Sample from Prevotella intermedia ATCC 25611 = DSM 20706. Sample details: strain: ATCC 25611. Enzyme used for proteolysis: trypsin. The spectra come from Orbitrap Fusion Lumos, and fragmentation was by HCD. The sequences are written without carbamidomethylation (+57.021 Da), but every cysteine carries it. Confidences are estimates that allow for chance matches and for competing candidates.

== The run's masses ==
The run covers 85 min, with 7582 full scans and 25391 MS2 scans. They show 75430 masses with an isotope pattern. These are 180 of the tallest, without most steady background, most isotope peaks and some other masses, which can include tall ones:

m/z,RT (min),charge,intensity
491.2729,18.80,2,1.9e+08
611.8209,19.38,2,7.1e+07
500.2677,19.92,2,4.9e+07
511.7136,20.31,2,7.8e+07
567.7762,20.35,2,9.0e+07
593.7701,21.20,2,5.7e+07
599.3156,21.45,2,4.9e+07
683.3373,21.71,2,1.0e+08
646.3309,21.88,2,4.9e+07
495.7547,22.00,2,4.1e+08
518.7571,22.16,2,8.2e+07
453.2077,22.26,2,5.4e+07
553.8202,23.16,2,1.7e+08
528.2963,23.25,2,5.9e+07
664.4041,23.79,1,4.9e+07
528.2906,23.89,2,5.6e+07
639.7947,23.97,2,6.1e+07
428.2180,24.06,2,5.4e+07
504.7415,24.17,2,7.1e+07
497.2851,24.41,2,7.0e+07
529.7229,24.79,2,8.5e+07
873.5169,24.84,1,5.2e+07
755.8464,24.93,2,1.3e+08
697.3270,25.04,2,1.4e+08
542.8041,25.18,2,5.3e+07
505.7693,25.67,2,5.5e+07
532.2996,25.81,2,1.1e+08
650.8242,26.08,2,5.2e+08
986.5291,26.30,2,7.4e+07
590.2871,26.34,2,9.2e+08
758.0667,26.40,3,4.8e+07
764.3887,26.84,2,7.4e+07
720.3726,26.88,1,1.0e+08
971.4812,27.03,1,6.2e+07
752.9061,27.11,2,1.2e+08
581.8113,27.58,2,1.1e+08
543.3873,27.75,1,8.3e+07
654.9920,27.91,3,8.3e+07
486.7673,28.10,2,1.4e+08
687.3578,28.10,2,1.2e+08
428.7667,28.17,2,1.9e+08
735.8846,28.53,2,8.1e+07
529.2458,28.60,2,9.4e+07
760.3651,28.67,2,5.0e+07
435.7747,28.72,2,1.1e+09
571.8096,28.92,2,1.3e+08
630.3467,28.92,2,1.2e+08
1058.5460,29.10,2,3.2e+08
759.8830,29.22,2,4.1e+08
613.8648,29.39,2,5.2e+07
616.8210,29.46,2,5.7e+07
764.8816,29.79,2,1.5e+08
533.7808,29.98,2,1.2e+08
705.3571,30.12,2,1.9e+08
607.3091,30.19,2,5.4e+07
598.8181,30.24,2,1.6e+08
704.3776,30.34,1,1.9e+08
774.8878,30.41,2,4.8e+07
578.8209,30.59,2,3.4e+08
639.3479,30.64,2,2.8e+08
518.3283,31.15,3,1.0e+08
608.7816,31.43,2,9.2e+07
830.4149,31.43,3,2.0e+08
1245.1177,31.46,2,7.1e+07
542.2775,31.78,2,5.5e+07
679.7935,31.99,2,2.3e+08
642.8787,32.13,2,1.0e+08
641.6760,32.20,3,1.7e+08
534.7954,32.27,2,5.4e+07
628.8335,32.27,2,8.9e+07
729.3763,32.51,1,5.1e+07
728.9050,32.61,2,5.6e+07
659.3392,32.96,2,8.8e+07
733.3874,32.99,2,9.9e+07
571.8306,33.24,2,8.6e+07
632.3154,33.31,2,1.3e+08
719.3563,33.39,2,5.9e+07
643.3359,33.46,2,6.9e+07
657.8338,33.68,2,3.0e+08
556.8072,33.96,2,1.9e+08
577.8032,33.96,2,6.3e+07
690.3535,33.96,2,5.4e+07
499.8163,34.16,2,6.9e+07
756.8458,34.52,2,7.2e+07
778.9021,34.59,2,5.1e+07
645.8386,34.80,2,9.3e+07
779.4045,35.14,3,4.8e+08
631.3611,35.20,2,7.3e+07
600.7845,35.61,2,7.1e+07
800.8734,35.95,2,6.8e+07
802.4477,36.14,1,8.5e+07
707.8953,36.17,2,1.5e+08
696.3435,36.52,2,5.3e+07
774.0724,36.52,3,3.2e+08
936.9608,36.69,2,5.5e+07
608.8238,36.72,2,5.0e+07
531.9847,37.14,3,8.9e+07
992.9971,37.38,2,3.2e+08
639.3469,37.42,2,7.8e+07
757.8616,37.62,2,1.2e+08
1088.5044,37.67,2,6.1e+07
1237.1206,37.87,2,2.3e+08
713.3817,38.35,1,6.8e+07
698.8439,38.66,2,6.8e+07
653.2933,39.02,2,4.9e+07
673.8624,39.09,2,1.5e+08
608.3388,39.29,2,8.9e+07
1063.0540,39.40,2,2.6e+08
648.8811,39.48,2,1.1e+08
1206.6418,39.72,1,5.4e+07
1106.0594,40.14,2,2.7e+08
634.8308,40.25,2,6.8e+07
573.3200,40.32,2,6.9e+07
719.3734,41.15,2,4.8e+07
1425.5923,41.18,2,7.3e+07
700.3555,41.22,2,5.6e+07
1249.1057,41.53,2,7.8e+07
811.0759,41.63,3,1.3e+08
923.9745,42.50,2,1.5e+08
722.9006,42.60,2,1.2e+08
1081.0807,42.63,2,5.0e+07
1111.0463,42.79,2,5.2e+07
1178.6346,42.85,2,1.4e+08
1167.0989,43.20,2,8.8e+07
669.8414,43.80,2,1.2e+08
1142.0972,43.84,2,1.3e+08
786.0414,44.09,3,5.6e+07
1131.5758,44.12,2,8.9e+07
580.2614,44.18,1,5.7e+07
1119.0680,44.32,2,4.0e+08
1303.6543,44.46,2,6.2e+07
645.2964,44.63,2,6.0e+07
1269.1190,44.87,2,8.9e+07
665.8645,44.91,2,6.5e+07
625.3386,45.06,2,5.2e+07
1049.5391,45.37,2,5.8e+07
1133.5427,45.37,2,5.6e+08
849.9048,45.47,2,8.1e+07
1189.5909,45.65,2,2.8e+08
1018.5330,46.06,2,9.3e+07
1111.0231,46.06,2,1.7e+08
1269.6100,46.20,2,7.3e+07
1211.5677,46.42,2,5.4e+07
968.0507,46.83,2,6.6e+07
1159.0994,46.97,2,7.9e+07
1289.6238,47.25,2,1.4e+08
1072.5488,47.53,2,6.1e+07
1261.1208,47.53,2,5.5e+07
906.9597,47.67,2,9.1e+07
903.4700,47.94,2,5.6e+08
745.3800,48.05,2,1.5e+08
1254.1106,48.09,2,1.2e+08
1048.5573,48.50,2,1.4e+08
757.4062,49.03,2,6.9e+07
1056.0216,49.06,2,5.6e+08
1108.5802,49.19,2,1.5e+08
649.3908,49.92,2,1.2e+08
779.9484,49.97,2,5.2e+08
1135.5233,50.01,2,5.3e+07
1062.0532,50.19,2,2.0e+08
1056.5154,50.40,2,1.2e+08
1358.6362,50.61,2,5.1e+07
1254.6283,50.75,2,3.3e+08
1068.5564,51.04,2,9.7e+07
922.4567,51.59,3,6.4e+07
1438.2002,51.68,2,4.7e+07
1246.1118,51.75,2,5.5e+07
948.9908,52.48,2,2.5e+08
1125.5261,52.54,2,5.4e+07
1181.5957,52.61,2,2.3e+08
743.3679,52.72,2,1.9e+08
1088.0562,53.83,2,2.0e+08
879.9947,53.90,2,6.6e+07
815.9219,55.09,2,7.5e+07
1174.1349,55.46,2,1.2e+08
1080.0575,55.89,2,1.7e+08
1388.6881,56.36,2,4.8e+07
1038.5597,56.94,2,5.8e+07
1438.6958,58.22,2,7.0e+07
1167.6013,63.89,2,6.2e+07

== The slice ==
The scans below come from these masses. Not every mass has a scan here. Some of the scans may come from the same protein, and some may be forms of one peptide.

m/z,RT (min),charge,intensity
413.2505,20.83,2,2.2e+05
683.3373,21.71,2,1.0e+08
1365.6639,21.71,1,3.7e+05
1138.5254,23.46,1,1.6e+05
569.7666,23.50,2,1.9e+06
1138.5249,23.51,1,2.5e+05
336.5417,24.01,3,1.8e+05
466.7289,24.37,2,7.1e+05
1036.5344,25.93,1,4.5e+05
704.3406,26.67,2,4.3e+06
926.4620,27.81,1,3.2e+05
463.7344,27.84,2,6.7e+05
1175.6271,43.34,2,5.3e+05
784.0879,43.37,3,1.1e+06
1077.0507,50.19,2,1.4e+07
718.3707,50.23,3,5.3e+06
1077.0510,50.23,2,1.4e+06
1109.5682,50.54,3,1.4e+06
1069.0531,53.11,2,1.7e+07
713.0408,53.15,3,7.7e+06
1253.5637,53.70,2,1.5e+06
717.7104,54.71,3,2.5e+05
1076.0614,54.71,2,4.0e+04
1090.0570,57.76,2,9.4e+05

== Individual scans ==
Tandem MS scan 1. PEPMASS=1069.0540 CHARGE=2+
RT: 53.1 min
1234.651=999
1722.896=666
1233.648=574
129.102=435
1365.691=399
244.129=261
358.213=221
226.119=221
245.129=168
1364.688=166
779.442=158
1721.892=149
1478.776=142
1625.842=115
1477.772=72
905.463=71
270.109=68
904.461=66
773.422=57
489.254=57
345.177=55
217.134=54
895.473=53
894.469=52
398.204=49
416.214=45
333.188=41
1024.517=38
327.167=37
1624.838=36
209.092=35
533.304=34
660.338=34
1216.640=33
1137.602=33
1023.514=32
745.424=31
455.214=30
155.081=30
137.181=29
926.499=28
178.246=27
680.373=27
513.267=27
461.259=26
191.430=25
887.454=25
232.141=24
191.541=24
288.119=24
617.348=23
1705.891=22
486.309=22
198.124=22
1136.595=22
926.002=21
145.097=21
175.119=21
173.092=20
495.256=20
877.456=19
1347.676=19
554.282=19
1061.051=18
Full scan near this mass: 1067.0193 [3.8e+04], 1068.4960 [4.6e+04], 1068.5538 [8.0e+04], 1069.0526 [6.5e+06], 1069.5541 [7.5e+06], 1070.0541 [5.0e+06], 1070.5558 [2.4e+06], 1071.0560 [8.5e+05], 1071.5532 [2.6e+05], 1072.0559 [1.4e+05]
Sequence: ATDKPFLMPIEDVFSITGR - 99%
From: Elongation factor Tu (tuf, A0A2A6EK37)
Annotation: 145.097 -> a2, 155.081 -> b2-H2O, 173.092 -> b2, 175.119 -> y1, 232.141 -> y2, 270.109 -> b3-H2O, 288.119 -> b3, 327.167 -> int(TDK-H2O), 333.188 -> y3, 345.177 -> int(TDK), 358.213 -> int(PFL), 398.204 -> b4-H2O, 416.214 -> b4, 455.214 -> int(PIED), 486.309 -> int(KPFL), 489.254 -> int(PFLM), 495.256 -> b5-H2O, 513.267 -> b5, 533.304 -> y5, 554.282 -> int(PIEDV), 660.338 -> b6, 680.373 -> y6, 745.424 -> a7, 773.422 -> b7, 779.442 -> y7, 894.469 -> y8, 895.473 -> y8 isotope, 904.461 -> b8, 905.463 -> b8 isotope, 1023.514 -> y9, 1024.517 -> y9 isotope, 1136.595 -> y10, 1233.648 -> y11, 1364.688 -> y12, 1477.772 -> y13, 1624.838 -> y14, 1721.892 -> y15

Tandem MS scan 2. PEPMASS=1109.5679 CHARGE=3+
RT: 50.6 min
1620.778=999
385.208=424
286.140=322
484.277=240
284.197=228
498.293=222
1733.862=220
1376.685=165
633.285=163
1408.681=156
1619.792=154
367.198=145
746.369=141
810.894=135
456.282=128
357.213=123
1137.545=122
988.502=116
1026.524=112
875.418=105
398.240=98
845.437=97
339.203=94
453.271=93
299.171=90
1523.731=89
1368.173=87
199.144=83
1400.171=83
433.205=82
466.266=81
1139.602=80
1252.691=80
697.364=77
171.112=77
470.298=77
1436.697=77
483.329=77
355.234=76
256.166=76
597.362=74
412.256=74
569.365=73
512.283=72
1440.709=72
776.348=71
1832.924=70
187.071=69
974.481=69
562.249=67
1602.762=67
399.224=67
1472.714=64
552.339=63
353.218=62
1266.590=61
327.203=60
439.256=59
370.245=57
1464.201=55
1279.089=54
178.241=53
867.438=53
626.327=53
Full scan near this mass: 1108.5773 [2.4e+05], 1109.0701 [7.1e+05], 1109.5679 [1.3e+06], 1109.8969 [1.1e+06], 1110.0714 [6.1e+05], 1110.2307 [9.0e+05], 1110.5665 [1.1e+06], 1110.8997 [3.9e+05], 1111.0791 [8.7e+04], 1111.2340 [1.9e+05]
Sequence: GLIVGAPTYNNGLYHEM[Oxidation]EVLLSEIANHDIK - 90%
From: FprA family A-type flavoprotein (CTM58_06920, A0A2M8TV93)
Annotation: 171.112 -> b2, 284.197 -> b3, 357.213 -> y3-H2O, 512.283 -> y4, 626.327 -> y5, 697.364 -> y6, 1026.524 -> y9, 1139.602 -> y10, 1252.691 -> y11, 1376.685 -> y24-CH4SO++, 1400.171 -> y24-NH3++, 1408.681 -> y24++, 1440.709 -> y26-CH4SO++, 1464.201 -> y26-NH3++, 1472.714 -> y26++
Probable second peptide in the scan: EGVVVLPSGLQYEVIAEGNDK [z=2] - 187.071 -> b2, 286.140 -> b3, 385.208 -> b4, 433.205 -> y4, 484.277 -> b5, 562.249 -> y5, 597.362 -> b6, 633.285 -> y6, 746.369 -> y7, 845.437 -> y8, 974.481 -> y9, 1137.545 -> y10, 1619.792 -> y15

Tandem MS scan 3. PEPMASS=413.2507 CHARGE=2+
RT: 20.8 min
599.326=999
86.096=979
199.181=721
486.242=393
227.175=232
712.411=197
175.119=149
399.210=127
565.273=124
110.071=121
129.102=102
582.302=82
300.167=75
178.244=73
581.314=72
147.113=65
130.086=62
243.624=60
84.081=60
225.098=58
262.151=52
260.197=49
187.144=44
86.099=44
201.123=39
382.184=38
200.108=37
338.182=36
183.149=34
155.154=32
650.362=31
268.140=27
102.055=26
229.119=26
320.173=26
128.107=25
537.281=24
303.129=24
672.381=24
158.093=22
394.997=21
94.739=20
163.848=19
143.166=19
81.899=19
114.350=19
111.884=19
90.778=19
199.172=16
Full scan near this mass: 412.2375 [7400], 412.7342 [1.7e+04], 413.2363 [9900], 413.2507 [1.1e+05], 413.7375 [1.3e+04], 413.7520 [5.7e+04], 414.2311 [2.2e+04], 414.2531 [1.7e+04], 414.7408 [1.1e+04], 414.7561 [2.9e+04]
Sequence: IILSHSR - 99%
From: Small ribosomal subunit protein bS1 (hbp, Q8VUE2)
Annotation: 86.096 -> immonium L/I, 110.071 -> immonium H, 158.093 -> y1-NH3, 175.119 -> y1, 199.181 -> a2, 201.123 -> int(LS), 225.098 -> int(SH), 227.175 -> b2, 243.624 -> y4++, 262.151 -> y2, 300.167 -> y5++, 320.173 -> int(LSH-H2O), 338.182 -> int(LSH), 382.184 -> y3-NH3, 399.210 -> y3, 486.242 -> y4, 581.314 -> y5-H2O, 582.302 -> y5-NH3, 599.326 -> y5, 712.411 -> y6

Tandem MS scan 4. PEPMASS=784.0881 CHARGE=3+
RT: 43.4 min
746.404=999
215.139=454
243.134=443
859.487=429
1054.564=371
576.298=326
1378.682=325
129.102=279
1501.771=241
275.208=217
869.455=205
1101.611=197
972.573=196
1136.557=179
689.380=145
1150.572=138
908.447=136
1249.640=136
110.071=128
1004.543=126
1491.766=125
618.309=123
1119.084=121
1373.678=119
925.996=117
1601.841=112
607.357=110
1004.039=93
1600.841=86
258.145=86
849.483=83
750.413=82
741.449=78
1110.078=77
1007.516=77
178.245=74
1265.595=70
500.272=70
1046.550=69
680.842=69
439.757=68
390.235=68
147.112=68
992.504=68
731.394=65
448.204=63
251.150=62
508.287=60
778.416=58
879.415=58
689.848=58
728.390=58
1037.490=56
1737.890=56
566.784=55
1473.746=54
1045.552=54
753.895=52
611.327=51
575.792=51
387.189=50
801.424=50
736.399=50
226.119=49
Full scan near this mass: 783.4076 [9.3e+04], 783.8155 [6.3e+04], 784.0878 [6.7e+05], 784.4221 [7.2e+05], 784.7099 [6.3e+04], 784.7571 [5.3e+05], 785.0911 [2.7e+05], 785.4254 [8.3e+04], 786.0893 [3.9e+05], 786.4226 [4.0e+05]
Sequence: IETGVIHVGDEVELLGLGEDKK - 99%
From: Elongation factor Tu (tuf, A0A2A6EK37)
Annotation: 110.071 -> immonium H, 129.102 -> y1-H2O, 147.112 -> y1, 215.139 -> a2, 243.134 -> b2, 251.150 -> int(IH), 258.145 -> int(TGV), 275.208 -> y2, 387.189 -> int(ETGV), 390.235 -> y3, 500.272 -> b5, 566.784 -> b11-H2O++, 575.792 -> b11++, 576.298 -> y5, 680.842 -> b13-H2O++, 689.380 -> y6, 689.848 -> b13++, 728.390 -> y7-H2O, 746.404 -> y7, 750.413 -> b7, 778.416 -> p-NH3+++, 849.483 -> b8, 859.487 -> y8, 869.455 -> y16++, 925.996 -> y17++, 972.573 -> y9, 1004.039 -> y19++, 1004.543 -> y19++ isotope, 1045.552 -> y20-H2O++, 1054.564 -> y20++, 1101.611 -> y10, 1110.078 -> y21-H2O++, 1119.084 -> y21++, 1150.572 -> b11, 1249.640 -> b12, 1378.682 -> b13, 1473.746 -> b14-H2O, 1491.766 -> b14, 1501.771 -> y14, 1600.841 -> y15, 1601.841 -> y15 isotope, 1737.890 -> y16

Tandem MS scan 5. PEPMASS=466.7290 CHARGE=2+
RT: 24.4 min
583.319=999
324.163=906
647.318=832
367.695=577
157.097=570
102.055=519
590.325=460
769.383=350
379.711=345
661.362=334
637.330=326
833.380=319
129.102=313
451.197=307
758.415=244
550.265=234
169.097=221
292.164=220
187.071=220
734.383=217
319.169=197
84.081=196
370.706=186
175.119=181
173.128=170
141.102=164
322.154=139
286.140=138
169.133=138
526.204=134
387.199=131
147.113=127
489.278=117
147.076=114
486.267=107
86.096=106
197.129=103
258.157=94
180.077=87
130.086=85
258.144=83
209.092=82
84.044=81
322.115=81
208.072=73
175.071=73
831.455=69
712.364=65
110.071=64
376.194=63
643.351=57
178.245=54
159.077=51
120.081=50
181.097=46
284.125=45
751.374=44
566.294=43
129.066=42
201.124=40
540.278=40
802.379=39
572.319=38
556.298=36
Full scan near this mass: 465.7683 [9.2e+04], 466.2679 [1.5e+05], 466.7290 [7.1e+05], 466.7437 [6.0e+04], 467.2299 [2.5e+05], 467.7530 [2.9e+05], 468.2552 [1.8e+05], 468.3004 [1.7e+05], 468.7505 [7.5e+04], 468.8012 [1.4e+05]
Sequence: VGEPVEM[Oxidation]R - 99%
From: FprA family A-type flavoprotein (CTM58_06920, A0A2M8TV93)
Annotation: 84.044 -> immonium E-H2O, 102.055 -> immonium E, 129.102 -> a2, 157.097 -> b2, 175.119 -> y1, 258.144 -> a3, 258.157 -> y2-CH4SO, 284.125 -> int(GEP), 286.140 -> b3, 292.164 -> y5-CH4SO++, 322.154 -> y2, 324.163 -> y5++, 387.199 -> y3-CH4SO, 451.197 -> y3, 486.267 -> y4-CH4SO, 550.265 -> y4, 583.319 -> y5-CH4SO, 647.318 -> y5, 712.364 -> y6-CH4SO, 769.383 -> y7-CH4SO, 833.380 -> y7

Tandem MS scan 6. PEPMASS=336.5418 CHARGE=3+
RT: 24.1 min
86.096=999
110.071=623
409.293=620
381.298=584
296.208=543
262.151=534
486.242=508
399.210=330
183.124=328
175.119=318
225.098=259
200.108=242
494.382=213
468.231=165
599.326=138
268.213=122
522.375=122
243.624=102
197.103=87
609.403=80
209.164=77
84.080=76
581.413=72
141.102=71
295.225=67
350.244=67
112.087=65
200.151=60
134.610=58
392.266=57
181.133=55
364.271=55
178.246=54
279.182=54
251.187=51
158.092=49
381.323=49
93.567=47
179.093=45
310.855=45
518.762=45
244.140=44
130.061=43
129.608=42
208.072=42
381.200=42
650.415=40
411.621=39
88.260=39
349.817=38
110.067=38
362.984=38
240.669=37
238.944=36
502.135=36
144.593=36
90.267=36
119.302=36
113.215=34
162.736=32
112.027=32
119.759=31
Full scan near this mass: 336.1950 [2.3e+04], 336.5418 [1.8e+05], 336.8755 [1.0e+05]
Compared with scan 3, this peptide measures about 182.12 Da heavier. Recurring here: scan 3's y1, y2, y3, y4, y4++ and y5. Shifted by that mass: that scan's b2 to 409.293 (b3 here).
Sequence: [Delta:H(2)C(2)]-RIILSHSR - 90%
From: Small ribosomal subunit protein bS1 (hbp, Q8VUE2)
Annotation: 86.096 -> immonium L/I, 110.071 -> immonium H, 112.087 -> immonium R-NH3, 158.092 -> y1-NH3, 175.119 -> y1, 183.124 -> b1, 197.103 -> int(SH-CO), 200.108 -> y3++, 225.098 -> int(SH), 243.624 -> y4++, 244.140 -> y2-H2O, 262.151 -> y2, 268.213 -> a2, 279.182 -> b2-NH3, 296.208 -> b2, 381.200 -> y3-H2O, 381.298 -> a3, 392.266 -> b3-NH3, 399.210 -> y3, 409.293 -> b3, 468.231 -> y4-H2O, 486.242 -> y4, 494.382 -> a4, 522.375 -> b4, 581.413 -> a5, 599.326 -> y5, 609.403 -> b5

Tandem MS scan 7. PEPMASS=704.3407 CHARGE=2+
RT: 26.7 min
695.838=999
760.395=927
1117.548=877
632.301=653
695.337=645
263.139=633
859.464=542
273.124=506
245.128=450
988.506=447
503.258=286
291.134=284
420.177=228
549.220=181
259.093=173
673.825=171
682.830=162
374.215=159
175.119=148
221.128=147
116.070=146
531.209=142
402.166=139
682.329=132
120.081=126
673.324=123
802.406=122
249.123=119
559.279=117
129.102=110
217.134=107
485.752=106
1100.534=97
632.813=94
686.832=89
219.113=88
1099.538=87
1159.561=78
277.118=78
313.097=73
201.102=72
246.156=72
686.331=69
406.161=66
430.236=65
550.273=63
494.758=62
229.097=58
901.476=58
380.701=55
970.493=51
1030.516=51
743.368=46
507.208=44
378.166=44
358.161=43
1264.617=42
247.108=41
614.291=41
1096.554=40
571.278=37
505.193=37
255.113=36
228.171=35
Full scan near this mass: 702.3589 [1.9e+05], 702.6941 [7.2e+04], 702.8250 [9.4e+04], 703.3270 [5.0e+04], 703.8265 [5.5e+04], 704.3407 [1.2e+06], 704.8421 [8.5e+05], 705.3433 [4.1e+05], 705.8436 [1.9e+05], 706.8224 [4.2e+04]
Sequence: [Acetyl]-TFEEVKEEQAR - 80%; else anything else - 20%
From: Small ribosomal subunit protein bS1 (hbp, Q8VUE2), if the peptide is right
Annotation: 116.070 -> a1, 120.081 -> immonium F, 175.119 -> y1, 228.171 -> int(VK), 246.156 -> y2, 249.123 -> int(FE-CO), 259.093 -> int(EE), 263.139 -> a2, 273.124 -> b2-H2O, 277.118 -> int(FE), 291.134 -> b2, 358.161 -> int(EEV), 374.215 -> y3, 380.701 -> y6++, 402.166 -> b3-H2O, 406.161 -> int(FEE), 420.177 -> b3, 430.236 -> y7++, 485.752 -> y8-H2O++, 494.758 -> y8++, 503.258 -> y4, 531.209 -> b4-H2O, 549.220 -> b4, 550.273 -> y9-H2O++, 559.279 -> y9++, 614.291 -> y5-H2O, 632.301 -> y5, 632.813 -> y10++, 695.337 -> p-H2O++, 695.838 -> p-H2O++ isotope, 743.368 -> y6-NH3, 760.395 -> y6, 859.464 -> y7, 970.493 -> y8-H2O, 988.506 -> y8, 1099.538 -> y9-H2O, 1100.534 -> y9-H2O isotope, 1117.548 -> y9, 1264.617 -> y10

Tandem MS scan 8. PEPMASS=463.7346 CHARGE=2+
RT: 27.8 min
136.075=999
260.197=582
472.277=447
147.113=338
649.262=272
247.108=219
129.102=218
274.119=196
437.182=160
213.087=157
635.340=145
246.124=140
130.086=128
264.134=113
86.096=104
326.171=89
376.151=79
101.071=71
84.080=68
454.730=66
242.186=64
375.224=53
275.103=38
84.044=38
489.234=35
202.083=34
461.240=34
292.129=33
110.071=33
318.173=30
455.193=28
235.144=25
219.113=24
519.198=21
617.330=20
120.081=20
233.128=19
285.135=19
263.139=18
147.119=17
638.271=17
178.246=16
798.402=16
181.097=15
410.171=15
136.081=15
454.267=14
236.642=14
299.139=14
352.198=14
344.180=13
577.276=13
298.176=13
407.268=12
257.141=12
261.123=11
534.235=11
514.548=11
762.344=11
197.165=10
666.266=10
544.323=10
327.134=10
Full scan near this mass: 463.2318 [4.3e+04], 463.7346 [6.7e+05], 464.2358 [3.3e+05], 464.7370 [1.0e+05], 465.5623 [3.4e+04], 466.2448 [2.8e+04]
Sequence: QYYPDIK - 99%
From: FprA family A-type flavoprotein (CTM58_06920, A0A2M8TV93)
Annotation: 84.044 -> immonium Q-NH3, 84.080 -> immonium K-NH3, 86.096 -> immonium L/I, 101.071 -> a1, 129.102 -> y1-H2O, 130.086 -> y1-NH3, 136.075 -> immonium Y, 147.113 -> y1, 213.087 -> int(PD), 233.128 -> int(YP-CO), 236.642 -> y4++, 242.186 -> y2-H2O, 260.197 -> y2, 261.123 -> int(YP), 264.134 -> a2, 274.119 -> b2-H2O, 275.103 -> b2-NH3, 292.129 -> b2, 299.139 -> int(YY-CO), 318.173 -> y5++, 326.171 -> int(PDI), 327.134 -> int(YY), 375.224 -> y3, 376.151 -> int(YPD), 437.182 -> b3-H2O, 454.267 -> y4-H2O, 454.730 -> p-H2O++, 455.193 -> b3, 472.277 -> y4, 489.234 -> int(YPDI), 534.235 -> b4-H2O, 617.330 -> y5-H2O, 635.340 -> y5, 649.262 -> b5-H2O, 762.344 -> b6-H2O, 798.402 -> y6

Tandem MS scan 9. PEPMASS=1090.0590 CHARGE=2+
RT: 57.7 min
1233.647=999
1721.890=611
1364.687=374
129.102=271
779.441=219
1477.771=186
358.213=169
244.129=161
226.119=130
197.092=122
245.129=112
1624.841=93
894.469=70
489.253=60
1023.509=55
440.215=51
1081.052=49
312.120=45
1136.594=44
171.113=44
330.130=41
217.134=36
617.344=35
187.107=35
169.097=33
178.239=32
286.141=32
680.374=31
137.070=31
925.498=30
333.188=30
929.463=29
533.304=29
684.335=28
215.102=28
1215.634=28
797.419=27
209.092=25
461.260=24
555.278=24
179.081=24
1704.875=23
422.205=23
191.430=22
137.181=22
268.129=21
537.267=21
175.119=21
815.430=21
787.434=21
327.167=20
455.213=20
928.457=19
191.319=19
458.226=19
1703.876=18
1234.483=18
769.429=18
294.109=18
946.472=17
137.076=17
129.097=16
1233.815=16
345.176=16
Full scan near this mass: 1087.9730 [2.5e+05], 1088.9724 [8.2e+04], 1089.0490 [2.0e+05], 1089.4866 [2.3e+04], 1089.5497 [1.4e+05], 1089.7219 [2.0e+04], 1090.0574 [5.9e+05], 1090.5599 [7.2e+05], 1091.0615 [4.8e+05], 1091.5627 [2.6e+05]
Relative to scan 1, this peptide measures about 42.01 Da heavier. Recurring here: that scan's y8, y9, y10, y11, y12, y13, y14 and y15. Shifted by that mass: scan 1's b2 to 215.102, b3 to 330.130, b4 to 458.226, b5 to 555.278, b7 to 815.430.
Sequence: [Acetyl]-ATDKPFLMPIEDVFSITGR - 90%
From: Elongation factor Tu (tuf, A0A2A6EK37)
Annotation: 175.119 -> y1, 187.107 -> a2, 197.092 -> b2-H2O, 215.102 -> b2, 217.134 -> int(PF-CO), 244.129 -> int(DK), 245.129 -> int(PF), 312.120 -> b3-H2O, 327.167 -> int(TDK-H2O), 330.130 -> b3, 333.188 -> y3, 345.176 -> int(TDK), 358.213 -> int(PFL), 440.215 -> b4-H2O, 455.213 -> int(PIED), 458.226 -> b4, 489.253 -> int(PFLM), 533.304 -> y5, 537.267 -> b5-H2O, 555.278 -> b5, 680.374 -> y6, 684.335 -> b6-H2O, 779.441 -> y7, 787.434 -> a7, 797.419 -> b7-H2O, 815.430 -> b7, 894.469 -> y8, 925.498 -> y16++, 928.457 -> b8-H2O, 946.472 -> b8, 1023.509 -> y9, 1081.052 -> p-H2O++, 1136.594 -> y10, 1215.634 -> y11-H2O, 1233.647 -> y11, 1364.687 -> y12, 1477.771 -> y13, 1624.841 -> y14, 1703.876 -> y15-H2O, 1704.875 -> y15-NH3, 1721.890 -> y15

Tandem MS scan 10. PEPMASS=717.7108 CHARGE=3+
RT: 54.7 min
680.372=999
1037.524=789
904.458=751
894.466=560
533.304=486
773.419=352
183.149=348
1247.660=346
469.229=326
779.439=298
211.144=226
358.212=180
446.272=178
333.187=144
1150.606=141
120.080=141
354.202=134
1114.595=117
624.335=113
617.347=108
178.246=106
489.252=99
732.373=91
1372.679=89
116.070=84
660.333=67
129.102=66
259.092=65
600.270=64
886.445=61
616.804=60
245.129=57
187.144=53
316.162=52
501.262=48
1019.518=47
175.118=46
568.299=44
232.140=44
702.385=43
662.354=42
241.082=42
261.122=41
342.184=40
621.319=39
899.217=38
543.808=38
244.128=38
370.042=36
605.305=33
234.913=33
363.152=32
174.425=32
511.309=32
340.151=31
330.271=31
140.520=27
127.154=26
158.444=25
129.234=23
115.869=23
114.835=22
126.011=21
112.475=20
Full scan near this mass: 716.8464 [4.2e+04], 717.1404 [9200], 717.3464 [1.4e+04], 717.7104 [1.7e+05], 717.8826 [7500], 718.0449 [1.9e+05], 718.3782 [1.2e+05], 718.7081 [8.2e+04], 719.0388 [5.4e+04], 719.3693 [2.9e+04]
Against scan 1, this peptide measures about 14.02 Da heavier. Shared peaks include that scan's b8, y1, y2, y3, y5, y6, y7 and y8. Moved by the same mass: scan 1's y9 to 1037.524, y10 to 1150.606, y11 to 1247.660.
Sequence: ATDKPFLMPIE[Methyl]DVFSITGR - 90%
From: Elongation factor Tu (tuf, A0A2A6EK37)
Annotation: 120.080 -> immonium F, 175.118 -> y1, 183.149 -> int(PI-CO), 211.144 -> int(PI), 232.140 -> y2, 241.082 -> int(E[Methyl]D-H2O), 244.128 -> int(DK), 245.129 -> int(PF), 259.092 -> int(E[Methyl]D), 316.162 -> y3-NH3, 333.187 -> y3, 342.184 -> int(LMP), 354.202 -> int(PIE[Methyl]), 358.212 -> int(PFL), 446.272 -> y4, 469.229 -> int(PIE[Methyl]D), 489.252 -> int(PFLM), 501.262 -> b9++, 533.304 -> y5, 568.299 -> int(PIE[Methyl]DV), 624.335 -> y11++, 660.333 -> b6, 680.372 -> y6, 773.419 -> b7, 779.439 -> y7, 886.445 -> b8-H2O, 894.466 -> y8, 904.458 -> b8, 1019.518 -> y9-H2O, 1037.524 -> y9, 1114.595 -> b10, 1150.606 -> y10, 1247.660 -> y11, 1372.679 -> b12

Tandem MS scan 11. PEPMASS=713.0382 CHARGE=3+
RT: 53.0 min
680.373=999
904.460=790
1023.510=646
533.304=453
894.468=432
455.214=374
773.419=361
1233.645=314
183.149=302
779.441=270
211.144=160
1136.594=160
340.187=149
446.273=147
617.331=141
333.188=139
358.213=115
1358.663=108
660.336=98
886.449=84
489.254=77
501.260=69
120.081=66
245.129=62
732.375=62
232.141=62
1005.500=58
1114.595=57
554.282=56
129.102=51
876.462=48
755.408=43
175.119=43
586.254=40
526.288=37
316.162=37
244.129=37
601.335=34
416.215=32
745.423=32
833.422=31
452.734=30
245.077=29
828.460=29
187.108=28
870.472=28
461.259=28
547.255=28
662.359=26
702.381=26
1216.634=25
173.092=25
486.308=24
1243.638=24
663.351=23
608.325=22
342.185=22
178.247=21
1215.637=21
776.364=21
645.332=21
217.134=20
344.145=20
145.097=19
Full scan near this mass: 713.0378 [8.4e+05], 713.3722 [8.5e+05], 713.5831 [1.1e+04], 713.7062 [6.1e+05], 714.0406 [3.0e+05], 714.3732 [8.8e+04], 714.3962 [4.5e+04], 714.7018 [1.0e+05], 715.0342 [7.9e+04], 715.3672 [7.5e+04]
Same neutral mass as scan 1, in a different charge state and at about the same time. Recurring here: scan 1's y3, y5, y6, y7, y8, y9, y10 and y11.
Sequence: ATDKPFLMPIEDVFSITGR - 99%
From: Elongation factor Tu (tuf, A0A2A6EK37)
Annotation: 120.081 -> immonium F, 145.097 -> a2, 173.092 -> b2, 175.119 -> y1, 183.149 -> int(PI-CO), 211.144 -> int(PI), 217.134 -> int(PF-CO), 232.141 -> y2, 244.129 -> int(DK), 245.077 -> int(ED), 245.129 -> int(PF), 316.162 -> y3-NH3, 333.188 -> y3, 340.187 -> int(PIE), 342.185 -> int(LMP), 344.145 -> int(EDV), 358.213 -> int(PFL), 416.215 -> b4, 446.273 -> y4, 452.734 -> b8++, 455.214 -> int(PIED), 486.308 -> int(KPFL), 489.254 -> int(PFLM), 501.260 -> b9++, 533.304 -> y5, 554.282 -> int(PIEDV), 608.325 -> y11-H2O++, 617.331 -> y11++, 660.336 -> b6, 662.359 -> y6-H2O, 663.351 -> y6-NH3, 680.373 -> y6, 745.423 -> a7, 755.408 -> b7-H2O, 773.419 -> b7, 779.441 -> y7, 876.462 -> y8-H2O, 886.449 -> b8-H2O, 894.468 -> y8, 904.460 -> b8, 1005.500 -> y9-H2O, 1023.510 -> y9, 1114.595 -> b10, 1136.594 -> y10, 1215.637 -> y11-H2O, 1216.634 -> y11-H2O isotope, 1233.645 -> y11, 1243.638 -> b11, 1358.663 -> b12

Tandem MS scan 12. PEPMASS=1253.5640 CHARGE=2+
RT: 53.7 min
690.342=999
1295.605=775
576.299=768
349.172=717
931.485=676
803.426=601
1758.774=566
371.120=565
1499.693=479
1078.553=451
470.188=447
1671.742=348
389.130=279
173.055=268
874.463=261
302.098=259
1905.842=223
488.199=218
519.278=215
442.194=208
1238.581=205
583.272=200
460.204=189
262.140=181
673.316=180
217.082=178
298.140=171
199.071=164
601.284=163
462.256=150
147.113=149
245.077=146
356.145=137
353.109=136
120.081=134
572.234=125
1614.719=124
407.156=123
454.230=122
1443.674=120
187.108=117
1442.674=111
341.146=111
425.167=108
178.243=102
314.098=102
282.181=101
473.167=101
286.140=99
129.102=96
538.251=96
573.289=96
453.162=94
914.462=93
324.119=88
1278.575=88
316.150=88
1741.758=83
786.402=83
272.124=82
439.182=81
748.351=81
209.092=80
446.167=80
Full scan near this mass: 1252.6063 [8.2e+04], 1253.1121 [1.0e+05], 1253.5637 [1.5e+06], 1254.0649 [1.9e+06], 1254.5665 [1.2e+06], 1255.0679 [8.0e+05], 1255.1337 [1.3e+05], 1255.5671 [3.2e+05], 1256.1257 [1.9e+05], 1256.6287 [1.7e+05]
Sequence: GDESVLFSGDGFGCFGALNGGISDK - 99%
From: FprA family A-type flavoprotein (CTM58_06920, A0A2M8TV93)
Annotation: 120.081 -> immonium F, 129.102 -> y1-H2O, 147.113 -> y1, 173.055 -> b2, 187.108 -> int(SV), 199.071 -> int(ES-H2O), 217.082 -> int(ES), 245.077 -> int(DE), 262.140 -> y2, 298.140 -> int(ESV-H2O), 302.098 -> b3, 316.150 -> int(ESV), 349.172 -> y3, 371.120 -> b4-H2O, 389.130 -> b4, 407.156 -> int(FSGD), 460.204 -> a5, 462.256 -> y4, 470.188 -> b5-H2O, 488.199 -> b5, 519.278 -> y5, 573.289 -> a6, 576.299 -> y6, 583.272 -> b6-H2O, 601.284 -> b6, 673.316 -> y7-NH3, 690.342 -> y7, 748.351 -> b7, 786.402 -> y8-NH3, 803.426 -> y8, 874.463 -> y9, 914.462 -> y10-NH3, 931.485 -> y10, 1078.553 -> y11, 1238.581 -> y12, 1278.575 -> y13-NH3, 1295.605 -> y13, 1442.674 -> y14, 1443.674 -> y14 isotope, 1499.693 -> y15, 1614.719 -> y16, 1671.742 -> y17, 1741.758 -> y18-NH3, 1758.774 -> y18, 1905.842 -> y19

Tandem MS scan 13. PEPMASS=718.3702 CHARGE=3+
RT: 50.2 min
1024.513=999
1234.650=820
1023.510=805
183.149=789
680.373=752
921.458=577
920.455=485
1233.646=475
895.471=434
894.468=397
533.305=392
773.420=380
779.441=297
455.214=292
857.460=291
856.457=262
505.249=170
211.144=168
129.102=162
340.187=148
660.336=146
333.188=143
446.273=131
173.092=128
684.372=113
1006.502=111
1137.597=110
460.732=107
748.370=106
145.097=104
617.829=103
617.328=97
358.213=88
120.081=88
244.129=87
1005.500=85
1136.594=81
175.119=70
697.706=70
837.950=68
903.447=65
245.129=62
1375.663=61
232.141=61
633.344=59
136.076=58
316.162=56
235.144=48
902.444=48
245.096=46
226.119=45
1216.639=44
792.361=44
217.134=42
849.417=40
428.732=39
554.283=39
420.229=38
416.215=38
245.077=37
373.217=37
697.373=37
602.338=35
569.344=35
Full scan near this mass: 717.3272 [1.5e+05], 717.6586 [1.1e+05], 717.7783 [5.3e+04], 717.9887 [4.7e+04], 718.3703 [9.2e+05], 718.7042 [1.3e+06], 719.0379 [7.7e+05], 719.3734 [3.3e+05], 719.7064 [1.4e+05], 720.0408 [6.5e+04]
Against scan 1, this peptide measures about 16.00 Da heavier. Shared peaks include that scan's y3, y5, y6, y7, y8, y9, y10 and y11. Moved by the same mass: that scan's b8 to 920.455.
Sequence: ATDKPFLM[Oxidation]PIEDVFSITGR - 99%
From: Elongation factor Tu (tuf, A0A2A6EK37)
Annotation: 120.081 -> immonium F, 145.097 -> a2, 173.092 -> b2, 175.119 -> y1, 183.149 -> int(PI-CO), 211.144 -> int(PI), 217.134 -> int(PF-CO), 232.141 -> y2, 244.129 -> int(DK), 245.077 -> int(ED), 245.096 -> int(M[Oxidation]P), 245.129 -> int(PF), 316.162 -> y3-NH3, 333.188 -> y3, 340.187 -> int(PIE), 358.213 -> int(PFL), 416.215 -> b4, 446.273 -> y4, 455.214 -> int(PIED), 460.732 -> b8++, 505.249 -> int(PFLM[Oxidation]), 533.305 -> y5, 554.283 -> int(PIEDV), 617.328 -> y11++, 617.829 -> y11++ isotope, 660.336 -> b6, 680.373 -> y6, 773.420 -> b7, 779.441 -> y7, 856.457 -> b8-CH4SO, 894.468 -> y8, 895.471 -> y8 isotope, 902.444 -> b8-H2O, 920.455 -> b8, 1005.500 -> y9-H2O, 1023.510 -> y9, 1024.513 -> y9 isotope, 1136.594 -> y10, 1137.597 -> y10 isotope, 1233.646 -> y11

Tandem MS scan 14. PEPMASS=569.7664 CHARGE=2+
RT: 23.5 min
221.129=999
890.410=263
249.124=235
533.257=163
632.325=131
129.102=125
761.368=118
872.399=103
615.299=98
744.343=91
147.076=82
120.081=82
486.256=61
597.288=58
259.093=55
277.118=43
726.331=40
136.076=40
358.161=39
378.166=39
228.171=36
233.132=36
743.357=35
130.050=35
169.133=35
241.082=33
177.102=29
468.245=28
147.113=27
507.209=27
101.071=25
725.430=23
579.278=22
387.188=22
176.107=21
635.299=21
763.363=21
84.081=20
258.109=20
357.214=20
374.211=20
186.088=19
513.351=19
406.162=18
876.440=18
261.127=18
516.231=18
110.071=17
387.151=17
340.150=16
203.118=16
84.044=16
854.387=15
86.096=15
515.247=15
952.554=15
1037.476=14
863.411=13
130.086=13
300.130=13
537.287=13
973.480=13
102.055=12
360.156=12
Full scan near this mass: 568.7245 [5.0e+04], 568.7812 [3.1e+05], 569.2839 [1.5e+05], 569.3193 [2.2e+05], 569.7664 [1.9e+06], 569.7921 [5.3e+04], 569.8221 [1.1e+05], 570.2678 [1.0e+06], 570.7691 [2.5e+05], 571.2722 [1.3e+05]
Sequence: TFEEVKEEQ - 99%
From: Small ribosomal subunit protein bS1 (hbp, Q8VUE2)
Annotation: 84.044 -> immonium E-H2O, 84.081 -> immonium K-NH3, 101.071 -> immonium Q, 102.055 -> immonium E, 120.081 -> immonium F, 130.050 -> y1-NH3, 147.076 -> y1, 221.129 -> a2, 228.171 -> int(VK), 249.124 -> b2, 258.109 -> y2-H2O, 259.093 -> y2-NH3, 277.118 -> int(FE), 340.150 -> int(EEV-H2O), 357.214 -> int(EVK), 358.161 -> int(EEV), 360.156 -> b3-H2O, 378.166 -> b3, 387.151 -> y3-H2O, 387.188 -> int(KEE), 406.162 -> int(FEE), 486.256 -> int(EEVK), 507.209 -> b4, 515.247 -> y4-H2O, 516.231 -> y4-NH3, 533.257 -> y4, 615.299 -> y5-NH3, 632.325 -> y5, 743.357 -> y6-H2O, 744.343 -> y6-NH3, 761.368 -> y6, 863.411 -> b7, 872.399 -> y7-H2O, 890.410 -> y7, 1037.476 -> y8

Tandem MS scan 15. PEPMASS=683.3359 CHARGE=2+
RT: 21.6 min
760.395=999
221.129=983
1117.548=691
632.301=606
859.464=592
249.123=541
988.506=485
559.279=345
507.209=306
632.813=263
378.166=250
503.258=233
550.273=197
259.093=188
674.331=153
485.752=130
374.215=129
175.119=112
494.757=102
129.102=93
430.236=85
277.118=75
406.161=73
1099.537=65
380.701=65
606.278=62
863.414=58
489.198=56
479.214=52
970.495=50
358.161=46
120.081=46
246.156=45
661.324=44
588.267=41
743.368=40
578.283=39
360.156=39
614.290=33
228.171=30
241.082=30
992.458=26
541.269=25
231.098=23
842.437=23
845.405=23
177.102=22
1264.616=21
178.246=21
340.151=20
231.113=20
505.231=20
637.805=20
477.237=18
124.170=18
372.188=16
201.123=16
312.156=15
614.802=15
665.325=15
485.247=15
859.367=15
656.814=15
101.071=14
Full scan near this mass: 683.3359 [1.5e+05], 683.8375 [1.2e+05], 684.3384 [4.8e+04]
Relative to scan 14, the neutral mass is about 227.14 Da heavier. The peaks in common include scan 14's b2, b3, b4 and b7. Shifted by that mass: scan 14's y1 to 374.215 (y3 here), y4 to 760.395 (y6 here), y5 to 859.464 (y7 here), y6 to 988.506 (y8 here), y7 to 1117.548 (y9 here).
Sequence: TFEEVKEEQAR - 99%
From: Small ribosomal subunit protein bS1 (hbp, Q8VUE2)
Annotation: 101.071 -> immonium Q, 120.081 -> immonium F, 175.119 -> y1, 221.129 -> a2, 228.171 -> int(VK), 231.098 -> int(EE-CO), 231.113 -> b2-H2O, 241.082 -> int(EE-H2O), 246.156 -> y2, 249.123 -> b2, 259.093 -> int(EE), 277.118 -> int(FE), 340.151 -> int(EEV-H2O), 358.161 -> int(EEV), 360.156 -> b3-H2O, 372.188 -> y6-NH3++, 374.215 -> y3, 378.166 -> b3, 380.701 -> y6++, 406.161 -> int(FEE), 430.236 -> y7++, 479.214 -> a4, 485.247 -> y4-H2O, 485.752 -> y8-H2O++, 489.198 -> b4-H2O, 494.757 -> y8++, 503.258 -> y4, 505.231 -> int(FEEV), 507.209 -> b4, 550.273 -> y9-H2O++, 559.279 -> y9++, 578.283 -> a5, 588.267 -> b5-H2O, 606.278 -> b5, 614.290 -> y5-H2O, 632.301 -> y5, 632.813 -> y10++, 674.331 -> p-H2O++, 743.368 -> y6-NH3, 760.395 -> y6, 842.437 -> y7-NH3, 845.405 -> b7-H2O, 859.464 -> y7, 863.414 -> b7, 970.495 -> y8-H2O, 988.506 -> y8, 992.458 -> b8, 1099.537 -> y9-H2O, 1117.548 -> y9, 1264.616 -> y10

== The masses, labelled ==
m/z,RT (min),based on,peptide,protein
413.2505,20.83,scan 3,IILSHSR,hbp
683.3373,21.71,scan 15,TFEEVKEEQAR,hbp
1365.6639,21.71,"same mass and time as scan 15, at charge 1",TFEEVKEEQAR,hbp
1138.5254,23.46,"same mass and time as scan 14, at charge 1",TFEEVKEEQ,hbp
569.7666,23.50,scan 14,TFEEVKEEQ,hbp
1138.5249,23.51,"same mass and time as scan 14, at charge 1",TFEEVKEEQ,hbp
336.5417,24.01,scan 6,[Delta:H(2)C(2)]-RIILSHSR,hbp
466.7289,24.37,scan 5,VGEPVEM[Oxidation]R,FprA family A-type flavoprotein (A0A2M8TV93)
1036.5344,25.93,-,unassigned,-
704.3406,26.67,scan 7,[Acetyl]-TFEEVKEEQAR (uncertain),"hbp, if the peptide is right"
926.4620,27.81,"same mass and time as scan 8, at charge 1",QYYPDIK,FprA family A-type flavoprotein (A0A2M8TV93)
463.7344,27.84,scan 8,QYYPDIK,FprA family A-type flavoprotein (A0A2M8TV93)
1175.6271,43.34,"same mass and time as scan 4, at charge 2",IETGVIHVGDEVELLGLGEDKK,tuf
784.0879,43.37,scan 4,IETGVIHVGDEVELLGLGEDKK,tuf
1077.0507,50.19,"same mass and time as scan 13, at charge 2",ATDKPFLM[Oxidation]PIEDVFSITGR,tuf
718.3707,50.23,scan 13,ATDKPFLM[Oxidation]PIEDVFSITGR,tuf
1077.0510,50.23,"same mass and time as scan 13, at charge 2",ATDKPFLM[Oxidation]PIEDVFSITGR,tuf
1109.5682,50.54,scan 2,GLIVGAPTYNNGLYHEM[Oxidation]EVLLSEIANHDIK,FprA family A-type flavoprotein (A0A2M8TV93)
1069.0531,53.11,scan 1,ATDKPFLMPIEDVFSITGR,tuf
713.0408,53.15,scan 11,ATDKPFLMPIEDVFSITGR,tuf
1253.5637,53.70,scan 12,GDESVLFSGDGFGCFGALNGGISDK,FprA family A-type flavoprotein (A0A2M8TV93)
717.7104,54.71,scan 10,ATDKPFLMPIE[Methyl]DVFSITGR,tuf
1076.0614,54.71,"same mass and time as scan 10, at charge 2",ATDKPFLMPIE[Methyl]DVFSITGR,tuf
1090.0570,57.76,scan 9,[Acetyl]-ATDKPFLMPIEDVFSITGR,tuf

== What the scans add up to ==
- Scans 1, 4, 9, 10, 11 and 13: 2 peptides of Elongation factor Tu (tuf, A0A2A6EK37). These scans cover residues 207-225 and 233-254 of its 396 residues.
- Scans 2, 5, 8 and 12: 4 peptides of FprA family A-type flavoprotein (CTM58_06920, A0A2M8TV93). These scans cover residues 91-97, 154-178, 302-331 and 364-371 of its 398 residues.
- Scans 3, 6, 14 and 15: 4 peptides of Small ribosomal subunit protein bS1 (hbp, Q8VUE2). These scans cover residues 531-549 of its 591 residues. Scan 7 may belong here too.